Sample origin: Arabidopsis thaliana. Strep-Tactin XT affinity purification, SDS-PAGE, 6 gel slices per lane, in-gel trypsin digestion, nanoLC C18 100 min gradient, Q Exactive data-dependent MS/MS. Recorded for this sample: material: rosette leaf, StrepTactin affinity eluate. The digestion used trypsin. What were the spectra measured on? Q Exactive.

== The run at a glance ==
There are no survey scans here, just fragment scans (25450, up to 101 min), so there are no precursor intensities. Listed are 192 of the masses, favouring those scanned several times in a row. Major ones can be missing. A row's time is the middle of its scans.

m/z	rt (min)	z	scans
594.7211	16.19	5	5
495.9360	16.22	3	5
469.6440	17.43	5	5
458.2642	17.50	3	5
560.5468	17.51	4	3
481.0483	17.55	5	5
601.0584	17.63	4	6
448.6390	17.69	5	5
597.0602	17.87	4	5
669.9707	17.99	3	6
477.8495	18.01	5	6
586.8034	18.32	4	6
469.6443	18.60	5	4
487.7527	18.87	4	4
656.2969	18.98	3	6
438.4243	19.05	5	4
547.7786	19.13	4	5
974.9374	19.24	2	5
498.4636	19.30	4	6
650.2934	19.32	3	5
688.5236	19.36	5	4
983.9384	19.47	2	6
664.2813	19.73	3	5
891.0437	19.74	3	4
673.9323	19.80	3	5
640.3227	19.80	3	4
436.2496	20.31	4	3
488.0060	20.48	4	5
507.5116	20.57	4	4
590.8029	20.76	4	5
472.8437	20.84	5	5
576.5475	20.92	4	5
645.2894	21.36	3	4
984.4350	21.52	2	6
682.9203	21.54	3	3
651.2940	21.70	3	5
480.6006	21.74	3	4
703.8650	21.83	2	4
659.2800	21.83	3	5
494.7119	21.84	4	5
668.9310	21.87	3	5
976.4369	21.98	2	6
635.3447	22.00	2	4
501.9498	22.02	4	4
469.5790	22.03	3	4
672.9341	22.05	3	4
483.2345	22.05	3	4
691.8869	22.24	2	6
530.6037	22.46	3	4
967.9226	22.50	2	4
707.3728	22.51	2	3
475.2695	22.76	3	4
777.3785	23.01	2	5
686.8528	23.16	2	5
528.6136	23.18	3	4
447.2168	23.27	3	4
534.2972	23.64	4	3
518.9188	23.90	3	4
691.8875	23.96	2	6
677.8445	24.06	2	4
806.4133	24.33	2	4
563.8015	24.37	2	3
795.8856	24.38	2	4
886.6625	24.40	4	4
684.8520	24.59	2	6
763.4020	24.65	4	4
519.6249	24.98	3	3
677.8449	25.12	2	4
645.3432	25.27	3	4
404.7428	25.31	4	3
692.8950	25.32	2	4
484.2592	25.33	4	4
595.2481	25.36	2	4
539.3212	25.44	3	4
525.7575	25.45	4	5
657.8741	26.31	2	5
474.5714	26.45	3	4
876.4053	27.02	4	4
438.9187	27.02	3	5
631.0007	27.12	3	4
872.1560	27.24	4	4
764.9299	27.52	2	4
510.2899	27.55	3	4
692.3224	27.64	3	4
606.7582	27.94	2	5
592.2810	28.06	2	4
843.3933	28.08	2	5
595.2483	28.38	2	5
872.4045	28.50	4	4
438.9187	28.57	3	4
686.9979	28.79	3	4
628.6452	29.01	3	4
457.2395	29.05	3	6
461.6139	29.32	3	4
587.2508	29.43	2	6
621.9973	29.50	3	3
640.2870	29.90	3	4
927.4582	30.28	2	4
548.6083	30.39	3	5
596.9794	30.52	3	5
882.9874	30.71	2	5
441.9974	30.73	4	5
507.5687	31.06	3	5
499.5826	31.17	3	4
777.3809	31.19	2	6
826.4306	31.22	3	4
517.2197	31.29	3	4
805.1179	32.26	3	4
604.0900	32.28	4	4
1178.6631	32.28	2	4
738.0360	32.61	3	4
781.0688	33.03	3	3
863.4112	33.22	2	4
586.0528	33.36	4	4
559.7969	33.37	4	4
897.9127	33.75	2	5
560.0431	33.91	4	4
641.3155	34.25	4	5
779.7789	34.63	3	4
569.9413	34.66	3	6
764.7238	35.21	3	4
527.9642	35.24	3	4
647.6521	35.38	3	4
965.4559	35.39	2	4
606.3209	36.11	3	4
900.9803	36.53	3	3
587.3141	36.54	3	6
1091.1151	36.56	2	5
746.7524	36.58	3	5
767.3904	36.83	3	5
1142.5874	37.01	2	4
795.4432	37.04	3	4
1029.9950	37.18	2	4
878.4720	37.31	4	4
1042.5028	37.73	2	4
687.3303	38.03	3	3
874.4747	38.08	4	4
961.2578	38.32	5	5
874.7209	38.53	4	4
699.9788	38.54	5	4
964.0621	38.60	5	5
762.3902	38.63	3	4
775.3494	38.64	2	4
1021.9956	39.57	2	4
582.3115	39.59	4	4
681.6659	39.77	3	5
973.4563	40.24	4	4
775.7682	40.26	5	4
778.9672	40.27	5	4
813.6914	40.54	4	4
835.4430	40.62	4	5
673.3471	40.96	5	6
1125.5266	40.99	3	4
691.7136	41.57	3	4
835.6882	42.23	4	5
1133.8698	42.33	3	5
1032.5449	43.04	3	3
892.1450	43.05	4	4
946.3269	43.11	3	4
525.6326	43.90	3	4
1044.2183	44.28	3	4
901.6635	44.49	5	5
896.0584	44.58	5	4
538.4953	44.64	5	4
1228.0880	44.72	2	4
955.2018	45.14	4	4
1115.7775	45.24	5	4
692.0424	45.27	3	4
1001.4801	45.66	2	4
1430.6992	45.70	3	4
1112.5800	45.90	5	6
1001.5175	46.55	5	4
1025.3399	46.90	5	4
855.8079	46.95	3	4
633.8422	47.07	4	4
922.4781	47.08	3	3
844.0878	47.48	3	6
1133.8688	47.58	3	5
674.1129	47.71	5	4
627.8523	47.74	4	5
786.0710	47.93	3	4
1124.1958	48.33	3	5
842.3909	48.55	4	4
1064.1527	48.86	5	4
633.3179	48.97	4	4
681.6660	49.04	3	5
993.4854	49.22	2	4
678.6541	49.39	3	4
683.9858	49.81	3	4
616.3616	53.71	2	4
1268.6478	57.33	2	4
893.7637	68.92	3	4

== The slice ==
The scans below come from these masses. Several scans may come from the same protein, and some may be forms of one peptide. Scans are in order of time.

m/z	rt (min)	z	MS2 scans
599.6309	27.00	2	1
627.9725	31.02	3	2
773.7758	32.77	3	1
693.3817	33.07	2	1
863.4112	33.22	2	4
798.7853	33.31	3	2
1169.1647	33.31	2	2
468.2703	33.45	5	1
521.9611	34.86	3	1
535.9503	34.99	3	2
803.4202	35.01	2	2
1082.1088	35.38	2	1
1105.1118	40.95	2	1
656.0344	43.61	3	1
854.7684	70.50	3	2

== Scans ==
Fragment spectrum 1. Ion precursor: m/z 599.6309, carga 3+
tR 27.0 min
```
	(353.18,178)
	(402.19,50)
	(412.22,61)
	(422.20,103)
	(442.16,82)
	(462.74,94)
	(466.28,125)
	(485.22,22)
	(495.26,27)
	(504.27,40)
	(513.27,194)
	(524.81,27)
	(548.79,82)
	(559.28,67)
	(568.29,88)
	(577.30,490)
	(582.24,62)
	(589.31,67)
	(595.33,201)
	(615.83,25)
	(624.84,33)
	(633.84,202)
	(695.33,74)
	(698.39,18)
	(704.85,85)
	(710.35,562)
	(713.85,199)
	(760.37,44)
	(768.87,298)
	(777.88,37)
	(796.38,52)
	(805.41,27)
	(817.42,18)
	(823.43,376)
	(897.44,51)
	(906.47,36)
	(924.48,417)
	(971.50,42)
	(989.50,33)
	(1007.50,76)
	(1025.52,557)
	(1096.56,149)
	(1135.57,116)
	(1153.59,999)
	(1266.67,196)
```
Assignments: b3-H2O 353.18; y6++ 412.22; y7++ 462.74; y3 466.28; y8-H2O++ 504.27; y8++ 513.27; y9++ 548.79; y10-H2O++ 568.29; y10++ 577.30; y4 595.33; y11-H2O++ 624.84; y11++ 633.84; y12-H2O++ 704.85; y5 710.35; y12++ 713.85; y13-H2O++ 768.87; y13++ 777.88; y6-H2O 805.41; y6 823.43; y7-H2O 906.47; y7 924.48; y8 1025.52; y9 1096.56; y10-H2O 1135.57; y10 1153.59; y11 1266.67
Likeliest peptide: ELQC[+57.0215]IGATTLDEYRK (0.45); alternatively ELQC[+57.0215]IGATTIDEYRK (0.45)
Mass alone cannot separate the I and L versions.

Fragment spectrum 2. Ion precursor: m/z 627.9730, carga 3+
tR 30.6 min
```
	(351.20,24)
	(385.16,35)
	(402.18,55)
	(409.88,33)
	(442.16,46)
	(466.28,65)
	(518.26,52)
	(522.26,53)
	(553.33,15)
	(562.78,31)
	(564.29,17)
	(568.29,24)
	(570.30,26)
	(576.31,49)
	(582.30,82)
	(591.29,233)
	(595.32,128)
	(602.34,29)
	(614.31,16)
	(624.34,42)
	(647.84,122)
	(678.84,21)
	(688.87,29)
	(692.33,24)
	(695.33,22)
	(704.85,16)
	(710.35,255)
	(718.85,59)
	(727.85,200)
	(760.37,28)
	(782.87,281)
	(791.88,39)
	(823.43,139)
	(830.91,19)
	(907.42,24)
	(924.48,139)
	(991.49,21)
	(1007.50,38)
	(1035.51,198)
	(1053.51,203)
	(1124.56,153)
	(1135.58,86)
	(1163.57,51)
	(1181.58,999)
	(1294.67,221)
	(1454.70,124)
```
Assignments: y3 466.28; y8-H2O++ 518.26; y9++ 562.78; y10++ 591.29; y4 595.32; y11++ 647.84; y5-H2O 692.33; y5 710.35; y12-H2O++ 718.85; y12++ 727.85; y13-H2O++ 782.87; y13++ 791.88; y6 823.43; y7 924.48; y8-H2O 1035.51; y9 1124.56; y10-H2O 1163.57; y10 1181.58; y11 1294.67; y12 1454.70
Likeliest peptide: GELQC[+57.0215]IGAT[+27.9949]TLDEYRK (0.45); alternatively GELQC[+57.0215]IGAT[+27.9949]TIDEYRK (0.45)
Mass alone cannot separate the I and L versions.

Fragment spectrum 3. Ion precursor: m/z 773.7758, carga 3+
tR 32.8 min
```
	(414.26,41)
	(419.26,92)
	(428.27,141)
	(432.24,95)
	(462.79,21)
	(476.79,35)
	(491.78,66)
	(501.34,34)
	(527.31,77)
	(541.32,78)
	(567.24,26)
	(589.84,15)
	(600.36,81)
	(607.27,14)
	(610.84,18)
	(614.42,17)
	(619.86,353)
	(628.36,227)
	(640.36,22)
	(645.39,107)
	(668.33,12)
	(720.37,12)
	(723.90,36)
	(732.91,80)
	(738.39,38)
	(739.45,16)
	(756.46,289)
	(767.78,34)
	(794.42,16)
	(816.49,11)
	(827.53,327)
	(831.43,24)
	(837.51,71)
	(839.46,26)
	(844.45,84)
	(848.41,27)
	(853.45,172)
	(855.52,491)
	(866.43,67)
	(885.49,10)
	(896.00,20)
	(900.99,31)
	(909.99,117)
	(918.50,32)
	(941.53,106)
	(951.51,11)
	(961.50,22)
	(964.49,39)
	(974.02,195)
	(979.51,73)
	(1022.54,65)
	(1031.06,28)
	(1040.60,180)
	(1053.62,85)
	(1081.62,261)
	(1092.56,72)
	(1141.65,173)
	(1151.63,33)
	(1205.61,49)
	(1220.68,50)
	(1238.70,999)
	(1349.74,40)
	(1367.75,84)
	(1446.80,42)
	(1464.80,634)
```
Assignments: b7-H2O++ 419.26; b7++ 428.27; b3 432.24; b8++ 476.79; y4 501.34; b9++ 541.32; b10++ 589.84; a5 600.36; y11-H2O++ 610.84; y5 614.42; y11++ 619.86; b5 628.36; b11++ 640.36; y13-H2O++ 723.90; y13++ 732.91; b6 756.46; precursor-H2O+++ 767.78; b14-NH3++ 794.42; a7 827.53; b7-H2O 837.51; b15-H2O++ 844.45; b15++ 853.45; b7 855.52; b16-H2O++ 900.99; b16++ 909.99; y8 941.53; b17++ 974.02; y9 1040.60; a9 1053.62; b9 1081.62; y10 1141.65; y11 1238.70; y12-H2O 1349.74; y12 1367.75; y13-H2O 1446.80; y13 1464.80
Likeliest peptide: RFQPVKVPEPTVD[-18.0106]ETIQILK (0.45); alternatively RFQPVKVPEPTVDE[-18.0106]TIQILK (0.25); alternatively RFQPVKVPEPTVDET[-18.0106]IQILK (0.20)
Same sequence; the site is what is uncertain.

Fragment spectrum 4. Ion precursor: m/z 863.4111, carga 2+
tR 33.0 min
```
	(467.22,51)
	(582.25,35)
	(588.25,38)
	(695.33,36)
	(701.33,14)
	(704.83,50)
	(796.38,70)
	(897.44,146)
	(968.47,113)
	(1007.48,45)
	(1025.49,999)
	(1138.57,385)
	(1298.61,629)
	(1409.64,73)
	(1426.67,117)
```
Assignments: y3 467.22; y4 582.25; b5 588.25; y5 695.33; b6 701.33; y12-H2O++ 704.83; y6 796.38; y7 897.44; y8 968.47; y9-H2O 1007.48; y9 1025.49; y10 1138.57; y11 1298.61; y12-NH3 1409.64; y12 1426.67
Likeliest peptide: GELQC[+57.0215]IGATTLDEYR (0.50); alternatively GELQC[+57.0215]IGATTIDEYR (0.50)
Mass alone cannot separate the I and L versions.

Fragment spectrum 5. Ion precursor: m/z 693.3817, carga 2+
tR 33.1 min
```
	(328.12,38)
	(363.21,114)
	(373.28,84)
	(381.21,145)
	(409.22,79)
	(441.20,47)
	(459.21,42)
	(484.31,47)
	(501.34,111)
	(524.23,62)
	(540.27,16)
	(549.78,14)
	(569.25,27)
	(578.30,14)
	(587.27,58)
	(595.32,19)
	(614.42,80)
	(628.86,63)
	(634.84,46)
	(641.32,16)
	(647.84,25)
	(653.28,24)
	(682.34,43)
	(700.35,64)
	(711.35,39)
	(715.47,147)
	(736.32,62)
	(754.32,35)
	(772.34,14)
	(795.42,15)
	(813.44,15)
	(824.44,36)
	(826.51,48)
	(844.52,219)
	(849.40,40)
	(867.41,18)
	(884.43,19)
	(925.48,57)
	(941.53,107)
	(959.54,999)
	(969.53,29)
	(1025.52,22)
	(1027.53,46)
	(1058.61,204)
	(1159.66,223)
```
Assignments: y3 373.28; DETI internal 459.21; y4-NH3 484.31; y4 501.34; b5-H2O 524.23; y5 614.42; y11++ 628.86; b6-H2O 653.28; y6 715.47; b7-H2O 754.32; y7-H2O 826.51; y7 844.52; b8-H2O 867.41; y8-H2O 941.53; y8 959.54; y9 1058.61; y10 1159.66
Likeliest peptide: EPTVDETIQILK (0.99)

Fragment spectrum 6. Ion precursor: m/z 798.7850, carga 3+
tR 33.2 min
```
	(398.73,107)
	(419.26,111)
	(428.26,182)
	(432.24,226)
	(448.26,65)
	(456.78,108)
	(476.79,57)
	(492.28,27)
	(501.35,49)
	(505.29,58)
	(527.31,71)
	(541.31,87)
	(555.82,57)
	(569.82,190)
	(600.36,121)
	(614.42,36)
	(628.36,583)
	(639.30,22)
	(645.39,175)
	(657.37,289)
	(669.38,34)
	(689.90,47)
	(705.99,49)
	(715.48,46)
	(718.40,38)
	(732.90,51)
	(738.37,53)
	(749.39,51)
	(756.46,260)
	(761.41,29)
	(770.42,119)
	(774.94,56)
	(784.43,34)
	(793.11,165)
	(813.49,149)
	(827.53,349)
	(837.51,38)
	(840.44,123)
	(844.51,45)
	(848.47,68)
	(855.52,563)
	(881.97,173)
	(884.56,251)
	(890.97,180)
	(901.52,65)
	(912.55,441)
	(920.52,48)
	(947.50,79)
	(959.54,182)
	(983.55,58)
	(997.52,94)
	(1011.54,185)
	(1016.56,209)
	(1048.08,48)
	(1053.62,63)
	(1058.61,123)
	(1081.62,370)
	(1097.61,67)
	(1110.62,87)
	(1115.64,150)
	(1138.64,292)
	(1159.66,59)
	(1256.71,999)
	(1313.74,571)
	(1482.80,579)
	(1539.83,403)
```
Assignments: b7-H2O++ 419.26; b7++ 428.26; b3 432.24; b8++ 476.79; b9++ 569.82; a5 600.36; y5 614.42; b5 628.36; y6 715.48; b12++ 718.40; b6 756.46; y13-H2O++ 761.41; y13++ 770.42; precursor-NH3+++ 793.11; a7 827.53; b7-H2O 837.51; b14++ 840.44; y7 844.51; b7 855.52; b15-H2O++ 881.97; b15++ 890.97; b16++ 947.50; y8 959.54; b17++ 1011.54; y9 1058.61; y19-H2O++ 1110.62; b9 1138.64; y10 1159.66; y11 1256.71; y13 1539.83
Likeliest peptide: RFQPVKVPE[+57.0215]PTVDETIQILK (0.40); alternatively RFQPVKVPEPTVD[+57.0215]ETIQILK (0.25)
Same sequence; the site is what is uncertain.

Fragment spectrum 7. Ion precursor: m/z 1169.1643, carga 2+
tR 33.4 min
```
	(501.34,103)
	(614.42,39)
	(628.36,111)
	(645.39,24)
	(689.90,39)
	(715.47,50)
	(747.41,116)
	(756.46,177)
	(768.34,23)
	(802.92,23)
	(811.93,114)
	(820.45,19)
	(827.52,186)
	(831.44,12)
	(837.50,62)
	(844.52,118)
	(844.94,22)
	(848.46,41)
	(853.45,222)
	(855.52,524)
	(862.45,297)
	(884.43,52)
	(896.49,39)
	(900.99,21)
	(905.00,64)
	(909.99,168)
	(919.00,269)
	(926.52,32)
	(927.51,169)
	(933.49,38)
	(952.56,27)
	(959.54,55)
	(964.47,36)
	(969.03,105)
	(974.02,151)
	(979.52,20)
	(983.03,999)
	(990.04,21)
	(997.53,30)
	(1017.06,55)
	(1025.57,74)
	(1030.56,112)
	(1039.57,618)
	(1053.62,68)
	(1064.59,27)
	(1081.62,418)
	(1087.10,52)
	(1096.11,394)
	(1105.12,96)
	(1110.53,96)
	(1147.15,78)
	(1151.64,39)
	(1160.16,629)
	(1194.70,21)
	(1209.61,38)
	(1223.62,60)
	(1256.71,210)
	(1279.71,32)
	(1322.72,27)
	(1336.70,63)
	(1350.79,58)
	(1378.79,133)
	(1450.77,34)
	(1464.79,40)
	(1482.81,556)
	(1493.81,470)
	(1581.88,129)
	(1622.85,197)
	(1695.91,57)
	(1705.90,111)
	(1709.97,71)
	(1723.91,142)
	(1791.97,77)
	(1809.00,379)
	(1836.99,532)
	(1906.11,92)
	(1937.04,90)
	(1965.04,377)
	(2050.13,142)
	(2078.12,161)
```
Compared with scan 5, this peptide measures about 951.57 Da heavier. The peaks in common include scan 5's y4, y5, y6, y7 and y8.
Assignments: y4 501.34; y5 614.42; b5 628.36; b12++ 689.90; y6 715.47; b13++ 747.41; b6 756.46; b14-H2O++ 802.92; b14++ 811.93; a7 827.52; b7-H2O 837.50; y7 844.52; b15-H2O++ 853.45; b7 855.52; b15++ 862.45; b16-H2O++ 909.99; b16++ 919.00; y8 959.54; b17-H2O++ 974.02; b17++ 983.03; b18-H2O++ 1030.56; b18++ 1039.57; a9 1053.62; b9-NH3 1064.59; b9 1081.62; b19-H2O++ 1087.10; b19++ 1096.11; precursor-H2O++ 1160.16; y11 1256.71; b11 1279.71; a12 1350.79; b12 1378.79; y13-H2O 1464.79; y13 1482.81; b13 1493.81; y14 1581.88; b14 1622.85; a15 1695.91; b15-H2O 1705.90; y15 1709.97; b15 1723.91; a16 1809.00; b16 1836.99; y17 1906.11; a17 1937.04; b17 1965.04; a18 2050.13; b18 2078.12
Likeliest peptide: RFQPVKVPEPTVDETIQILK (0.99)

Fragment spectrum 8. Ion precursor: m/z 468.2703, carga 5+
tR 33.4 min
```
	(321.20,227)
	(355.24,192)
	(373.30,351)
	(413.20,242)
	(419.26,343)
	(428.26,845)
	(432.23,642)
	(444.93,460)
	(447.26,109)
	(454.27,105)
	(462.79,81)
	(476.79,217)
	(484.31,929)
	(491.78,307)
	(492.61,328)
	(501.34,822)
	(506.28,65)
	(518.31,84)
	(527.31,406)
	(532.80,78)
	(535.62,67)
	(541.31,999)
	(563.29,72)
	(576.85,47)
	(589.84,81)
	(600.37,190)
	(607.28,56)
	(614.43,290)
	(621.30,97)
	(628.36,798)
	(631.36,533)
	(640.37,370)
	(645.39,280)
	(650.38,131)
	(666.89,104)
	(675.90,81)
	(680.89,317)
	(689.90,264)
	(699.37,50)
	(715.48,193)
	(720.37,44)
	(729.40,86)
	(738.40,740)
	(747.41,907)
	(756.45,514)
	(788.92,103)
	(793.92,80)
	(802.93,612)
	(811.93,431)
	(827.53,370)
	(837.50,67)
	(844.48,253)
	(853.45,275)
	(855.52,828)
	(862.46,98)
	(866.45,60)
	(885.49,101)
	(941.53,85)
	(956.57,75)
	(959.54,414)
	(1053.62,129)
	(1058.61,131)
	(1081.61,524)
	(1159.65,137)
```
The same neutral mass as scan 7, at another charge and at about the same time. The peaks in common include scan 7's b12++, b13++, b14++, b15++, y4, y5, y6 and y8.
Assignments: PTVD internal 413.20; b7-H2O++ 419.26; b7++ 428.26; b3 432.23; b8++ 476.79; y4-NH3 484.31; y4 501.34; b9-NH3++ 532.80; b9++ 541.31; b10++ 589.84; a5 600.37; y5 614.43; b5 628.36; b11-H2O++ 631.36; b11++ 640.37; PVKVPE internal 650.38; b12-H2O++ 680.89; b12++ 689.90; y6 715.48; b13-H2O++ 738.40; b13++ 747.41; b6 756.45; b14-H2O++ 802.93; b14++ 811.93; a7 827.53; b7-H2O 837.50; b15-H2O++ 853.45; b7 855.52; b15++ 862.46; y8-H2O 941.53; y8 959.54; a9 1053.62; y9 1058.61; b9 1081.61; y10 1159.65
Likeliest peptide: RFQPVKVPEPTVDETIQILK (0.99)

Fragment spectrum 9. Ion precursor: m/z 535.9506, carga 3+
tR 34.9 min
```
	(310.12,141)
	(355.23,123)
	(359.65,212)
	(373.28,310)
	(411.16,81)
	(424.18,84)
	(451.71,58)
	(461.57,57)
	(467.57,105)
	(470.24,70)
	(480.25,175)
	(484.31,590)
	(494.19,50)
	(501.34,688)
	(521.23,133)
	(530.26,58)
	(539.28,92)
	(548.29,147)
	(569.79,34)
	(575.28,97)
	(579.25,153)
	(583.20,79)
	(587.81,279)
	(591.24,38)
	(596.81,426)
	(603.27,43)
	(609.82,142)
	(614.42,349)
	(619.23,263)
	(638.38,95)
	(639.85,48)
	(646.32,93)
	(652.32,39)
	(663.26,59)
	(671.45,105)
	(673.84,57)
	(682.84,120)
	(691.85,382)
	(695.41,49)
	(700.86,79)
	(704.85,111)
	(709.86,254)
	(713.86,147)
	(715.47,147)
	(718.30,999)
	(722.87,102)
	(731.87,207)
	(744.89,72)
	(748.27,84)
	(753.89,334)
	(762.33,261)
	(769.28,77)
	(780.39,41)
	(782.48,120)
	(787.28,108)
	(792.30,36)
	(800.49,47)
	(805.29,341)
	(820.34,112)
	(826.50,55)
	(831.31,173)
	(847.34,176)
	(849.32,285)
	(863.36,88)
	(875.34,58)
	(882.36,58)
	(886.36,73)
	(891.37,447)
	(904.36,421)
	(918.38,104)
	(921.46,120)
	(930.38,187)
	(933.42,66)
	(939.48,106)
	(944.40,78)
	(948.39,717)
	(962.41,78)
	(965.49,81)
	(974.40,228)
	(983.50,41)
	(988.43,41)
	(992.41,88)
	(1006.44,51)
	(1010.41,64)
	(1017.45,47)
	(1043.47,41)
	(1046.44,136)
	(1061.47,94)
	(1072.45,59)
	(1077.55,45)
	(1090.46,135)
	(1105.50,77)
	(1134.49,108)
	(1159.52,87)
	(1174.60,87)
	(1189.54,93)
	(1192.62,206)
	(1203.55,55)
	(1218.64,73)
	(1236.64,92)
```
Against scan 5, the neutral mass is about 220.08 Da heavier. Shared peaks include that scan's y3, y4, y5 and y6.
Assignments: y3 373.28; y4-NH3 484.31; y4 501.34; y5 614.42; PEPTVD[+23.9581] internal 663.26; y6 715.47; y13-H2O++ 744.89; y13++ 753.89; b7 762.33; y7-H2O 826.50; b8 891.37; y8-H2O 965.49; b9-H2O 974.40; y8 983.50; b9 992.41; b10 1105.50
Likeliest peptide: VPEPTVDETIQILK + an aluminium ion in place of three protons (+23.958 Da) (site open) (0.90)

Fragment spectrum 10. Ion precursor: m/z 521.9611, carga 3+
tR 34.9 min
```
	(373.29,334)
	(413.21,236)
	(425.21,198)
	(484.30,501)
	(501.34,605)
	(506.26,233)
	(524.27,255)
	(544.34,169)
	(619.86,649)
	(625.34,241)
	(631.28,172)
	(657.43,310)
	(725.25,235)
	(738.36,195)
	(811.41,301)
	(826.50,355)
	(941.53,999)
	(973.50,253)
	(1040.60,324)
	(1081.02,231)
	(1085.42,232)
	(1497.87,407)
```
Assignments: y3 373.29; PEPT internal 425.21; y4 501.34; b5-H2O 506.26; b5 524.27; y11++ 619.86; b7 738.36; y7 826.50; y8 941.53; y9 1040.60
Likeliest peptide: VPEPTVDE[-18.0106]TIQILK (0.20); alternatively VPEPTVDET[-18.0106]IQILK (0.10); alternatively VPEPTVD[-18.0106]ETIQILK (0.10)
Same sequence; the site is what is uncertain.

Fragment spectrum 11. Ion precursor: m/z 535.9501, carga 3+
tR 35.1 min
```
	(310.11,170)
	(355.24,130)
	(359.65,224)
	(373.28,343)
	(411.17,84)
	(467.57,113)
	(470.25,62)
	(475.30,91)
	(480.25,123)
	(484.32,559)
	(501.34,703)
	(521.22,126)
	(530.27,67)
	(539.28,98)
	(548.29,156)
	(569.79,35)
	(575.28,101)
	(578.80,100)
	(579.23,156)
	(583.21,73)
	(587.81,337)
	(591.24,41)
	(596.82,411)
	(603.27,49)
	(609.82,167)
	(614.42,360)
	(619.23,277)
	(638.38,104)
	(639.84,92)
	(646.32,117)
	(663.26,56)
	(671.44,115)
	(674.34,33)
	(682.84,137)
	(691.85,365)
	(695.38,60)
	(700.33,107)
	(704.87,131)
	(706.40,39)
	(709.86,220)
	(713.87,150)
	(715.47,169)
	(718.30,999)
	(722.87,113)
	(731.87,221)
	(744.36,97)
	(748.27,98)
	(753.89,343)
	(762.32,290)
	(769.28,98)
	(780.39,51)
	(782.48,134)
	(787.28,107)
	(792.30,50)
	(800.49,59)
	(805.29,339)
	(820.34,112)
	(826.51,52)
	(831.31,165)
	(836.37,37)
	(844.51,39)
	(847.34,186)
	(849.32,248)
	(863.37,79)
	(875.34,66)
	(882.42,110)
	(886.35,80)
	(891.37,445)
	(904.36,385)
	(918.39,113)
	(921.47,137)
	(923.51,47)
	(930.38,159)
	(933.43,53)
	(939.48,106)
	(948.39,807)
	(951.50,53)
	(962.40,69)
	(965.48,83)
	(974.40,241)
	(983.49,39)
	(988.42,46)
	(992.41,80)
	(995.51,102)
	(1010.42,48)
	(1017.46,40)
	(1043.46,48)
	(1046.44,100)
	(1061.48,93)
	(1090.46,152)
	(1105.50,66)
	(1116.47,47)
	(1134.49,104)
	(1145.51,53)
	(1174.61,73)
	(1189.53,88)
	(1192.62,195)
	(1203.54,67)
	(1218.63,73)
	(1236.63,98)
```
Same precursor as scan 9 and at about the same time. Recurring here: scan 9's b9, b10, y3, y4, y5, y6, y8 and y13++.
Assignments: IQI internal 355.24; y3 373.28; y4-NH3 484.32; y4 501.34; precursor-NH3+++ 530.27; y5 614.42; PEPTVD[+23.9581] internal 663.26; y6 715.47; y13++ 753.89; b7 762.32; y7-H2O 826.51; y7 844.51; a8 863.37; b8 891.37; y8-H2O 965.48; b9-H2O 974.40; y8 983.49; b9 992.41; b10 1105.50
Likeliest peptide: VPEPTVDETIQILK + an aluminium ion in place of three protons (+23.958 Da) (site open) (0.90)

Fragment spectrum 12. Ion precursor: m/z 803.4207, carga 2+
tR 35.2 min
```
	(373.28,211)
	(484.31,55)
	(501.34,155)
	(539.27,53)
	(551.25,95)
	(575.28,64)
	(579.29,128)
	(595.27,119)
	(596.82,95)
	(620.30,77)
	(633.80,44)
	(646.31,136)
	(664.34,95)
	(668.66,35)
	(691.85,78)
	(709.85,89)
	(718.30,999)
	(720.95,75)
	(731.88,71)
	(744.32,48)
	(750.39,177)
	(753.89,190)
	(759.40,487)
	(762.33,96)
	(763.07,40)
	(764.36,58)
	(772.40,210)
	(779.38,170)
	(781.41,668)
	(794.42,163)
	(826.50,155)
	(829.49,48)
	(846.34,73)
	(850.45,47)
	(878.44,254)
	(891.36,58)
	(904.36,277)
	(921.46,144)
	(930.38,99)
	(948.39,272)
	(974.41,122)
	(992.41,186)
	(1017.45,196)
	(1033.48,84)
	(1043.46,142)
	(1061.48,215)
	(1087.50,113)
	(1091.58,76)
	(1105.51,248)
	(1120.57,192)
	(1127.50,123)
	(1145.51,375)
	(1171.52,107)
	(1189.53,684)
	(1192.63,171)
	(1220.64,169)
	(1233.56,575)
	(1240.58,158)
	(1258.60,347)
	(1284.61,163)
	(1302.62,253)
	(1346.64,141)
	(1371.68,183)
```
Same neutral mass as scan 11, at another charge and at about the same time. A modification may sit on another residue here, which would move the fragments between the two sites. Recurring here: scan 11's b7, b8, b9, b10, y3, y4 and y13++.
Assignments: y3 373.28; y4-NH3 484.31; y4 501.34; b7-H2O 744.32; y13++ 753.89; b7 762.33; precursor-H2O++ 794.42; y7-H2O 826.50; b8 891.36; b9-H2O 974.41; b9 992.41; b10-H2O 1087.50; b10 1105.51; b11 1233.56; b12 1346.64
Likeliest peptide: VPEPTVDETIQILK and an aluminium ion in place of three protons (+23.958 Da), position not fixed by the fragments (0.90)

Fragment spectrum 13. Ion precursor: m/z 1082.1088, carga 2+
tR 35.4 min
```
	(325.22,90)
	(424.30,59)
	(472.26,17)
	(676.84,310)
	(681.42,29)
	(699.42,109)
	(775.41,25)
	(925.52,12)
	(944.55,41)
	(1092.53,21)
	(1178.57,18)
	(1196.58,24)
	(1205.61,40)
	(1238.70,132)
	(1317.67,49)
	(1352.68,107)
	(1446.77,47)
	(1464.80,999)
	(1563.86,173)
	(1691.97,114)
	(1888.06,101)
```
Assignments: PVK internal 325.22; b4 472.26; b6-H2O 681.42; b6 699.42; b8 925.52; y17++ 944.55; y11 1238.70; y13-H2O 1446.77; y13 1464.80; y14 1563.86; y15 1691.97
Likeliest peptide: FQPVKVPEPTVD[-18.0106]ETIQILK (0.15); alternatively FQPVKVPEPTVDE[-18.0106]TIQILK (0.10); alternatively FQPVKVPEPT[-18.0106]VDETIQILK (0.05); alternatively FQPVKVPEPTVDET[-18.0106]IQILK (0.05)
Same sequence; the site is what is uncertain.

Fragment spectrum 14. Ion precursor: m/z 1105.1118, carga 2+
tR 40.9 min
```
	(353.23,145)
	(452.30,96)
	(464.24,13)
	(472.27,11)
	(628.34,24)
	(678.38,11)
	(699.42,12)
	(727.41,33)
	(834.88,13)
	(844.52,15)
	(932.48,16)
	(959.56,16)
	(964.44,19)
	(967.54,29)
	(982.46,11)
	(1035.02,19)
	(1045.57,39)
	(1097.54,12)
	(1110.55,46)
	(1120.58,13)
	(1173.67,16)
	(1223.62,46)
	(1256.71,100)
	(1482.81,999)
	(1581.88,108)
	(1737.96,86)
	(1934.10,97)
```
Assignments: b5 628.34; PVK[+27.9949]VPE internal 678.38; a6 699.42; b6 727.41; y7 844.52; y17++ 967.54; y11 1256.71; y13 1482.81; y14 1581.88; y15 1737.96; y17 1934.10
Likeliest peptide: FQPVK[+27.9949]VPEPTVDETIQILK (0.40)

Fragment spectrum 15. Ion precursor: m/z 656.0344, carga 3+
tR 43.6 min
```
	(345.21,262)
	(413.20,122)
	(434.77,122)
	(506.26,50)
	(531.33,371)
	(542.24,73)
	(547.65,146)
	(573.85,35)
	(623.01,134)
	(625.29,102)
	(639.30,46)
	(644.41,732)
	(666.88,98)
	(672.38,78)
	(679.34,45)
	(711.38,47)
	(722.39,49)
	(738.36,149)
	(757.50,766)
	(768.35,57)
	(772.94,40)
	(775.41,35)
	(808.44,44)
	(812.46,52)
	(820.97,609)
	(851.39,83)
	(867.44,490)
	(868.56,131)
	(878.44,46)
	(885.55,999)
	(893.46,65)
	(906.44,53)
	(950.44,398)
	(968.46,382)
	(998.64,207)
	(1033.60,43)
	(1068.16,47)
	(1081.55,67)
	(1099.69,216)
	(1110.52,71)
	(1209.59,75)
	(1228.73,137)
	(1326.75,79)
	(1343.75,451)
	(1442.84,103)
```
Assignments: y7-NH3++ 434.77; b5-H2O 506.26; y4 531.33; PTVDE internal 542.24; y14+++ 547.65; y16+++ 623.01; PEPTVD internal 639.30; y5 644.41; y11++ 672.38; b7 738.36; y6 757.50; y14-NH3++ 812.46; y14++ 820.97; y7 885.55; b9-H2O 950.44; b9 968.46; y8 998.64; b10 1081.55; y9 1099.69; b11 1209.59; y10 1228.73; y11-NH3 1326.75; y11 1343.75; y12 1442.84
Likeliest peptide: VPEPTVDETIQILK[+58.0055]GLR (0.70)

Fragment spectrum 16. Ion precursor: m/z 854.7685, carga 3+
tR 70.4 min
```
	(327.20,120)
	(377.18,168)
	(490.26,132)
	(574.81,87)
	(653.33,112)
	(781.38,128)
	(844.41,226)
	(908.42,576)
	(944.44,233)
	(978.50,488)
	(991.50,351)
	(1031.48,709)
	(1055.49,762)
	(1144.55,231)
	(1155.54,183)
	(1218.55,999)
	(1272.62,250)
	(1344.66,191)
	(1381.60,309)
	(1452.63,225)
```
Assignments: y3 377.18; y4 490.26; b10++ 574.81; y5 653.33; y6 781.38; y7 944.44; b8 978.50; y8 1031.48; y9 1144.55; y10 1272.62
Likeliest peptide: LRYTDESLVAAAQLSYQYISDR (0.90)

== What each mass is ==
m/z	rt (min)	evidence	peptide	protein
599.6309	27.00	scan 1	ELQC[+57.0215]IGATTLDEYRK (I or L uncertain)	CLPC1 (or a close relative)
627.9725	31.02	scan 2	GELQC[+57.0215]IGAT[+27.9949]TLDEYRK (I or L uncertain)	CLPC1 (or a close relative)
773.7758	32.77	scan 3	RFQPVKVPEPTVD[-18.0106]ETIQILK (site uncertain)	CLPC1
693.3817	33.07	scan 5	EPTVDETIQILK	CLPC1
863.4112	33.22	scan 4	GELQC[+57.0215]IGATTLDEYR (I or L uncertain)	CLPC1 (or a close relative)
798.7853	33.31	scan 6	RFQPVKVPE[+57.0215]PTVDETIQILK (only a guess)	CLPC1, if the peptide is right
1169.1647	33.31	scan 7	RFQPVKVPEPTVDETIQILK	CLPC1
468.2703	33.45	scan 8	RFQPVKVPEPTVDETIQILK	CLPC1
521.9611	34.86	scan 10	VPEPTVDE[-18.0106]TIQILK (only a guess)	CLPC1, if the peptide is right
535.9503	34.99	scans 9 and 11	VPEPTVDETIQILK with an aluminium ion in place of three protons (+23.958 Da) (unlocalised)	CLPC1
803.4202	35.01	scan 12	VPEPTVDETIQILK with an aluminium ion in place of three protons (+23.958 Da) (unlocalised)	CLPC1
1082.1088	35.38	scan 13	FQPVKVPEPTVD[-18.0106]ETIQILK (only a guess)	CLPC1, if the peptide is right
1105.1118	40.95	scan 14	FQPVK[+27.9949]VPEPTVDETIQILK (only a guess)	CLPC1, if the peptide is right
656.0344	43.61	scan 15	VPEPTVDETIQILK[+58.0055]GLR (uncertain)	CLPC1, if the peptide is right
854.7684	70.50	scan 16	LRYTDESLVAAAQLSYQYISDR	CLPC1

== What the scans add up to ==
- Scans 1, 2, 3, 4, 5, 7, 8, 9, 11, 12 and 16: 7 peptides of Chaperone protein ClpC1, chloroplastic (CLPC1, Q9FI56). These scans cover residues 401-416, 427-446 and 458-479 of its 929 residues. 3 of the peptides could also come from a close relative. Scans 6, 10, 13, 14 and 15 may belong here too.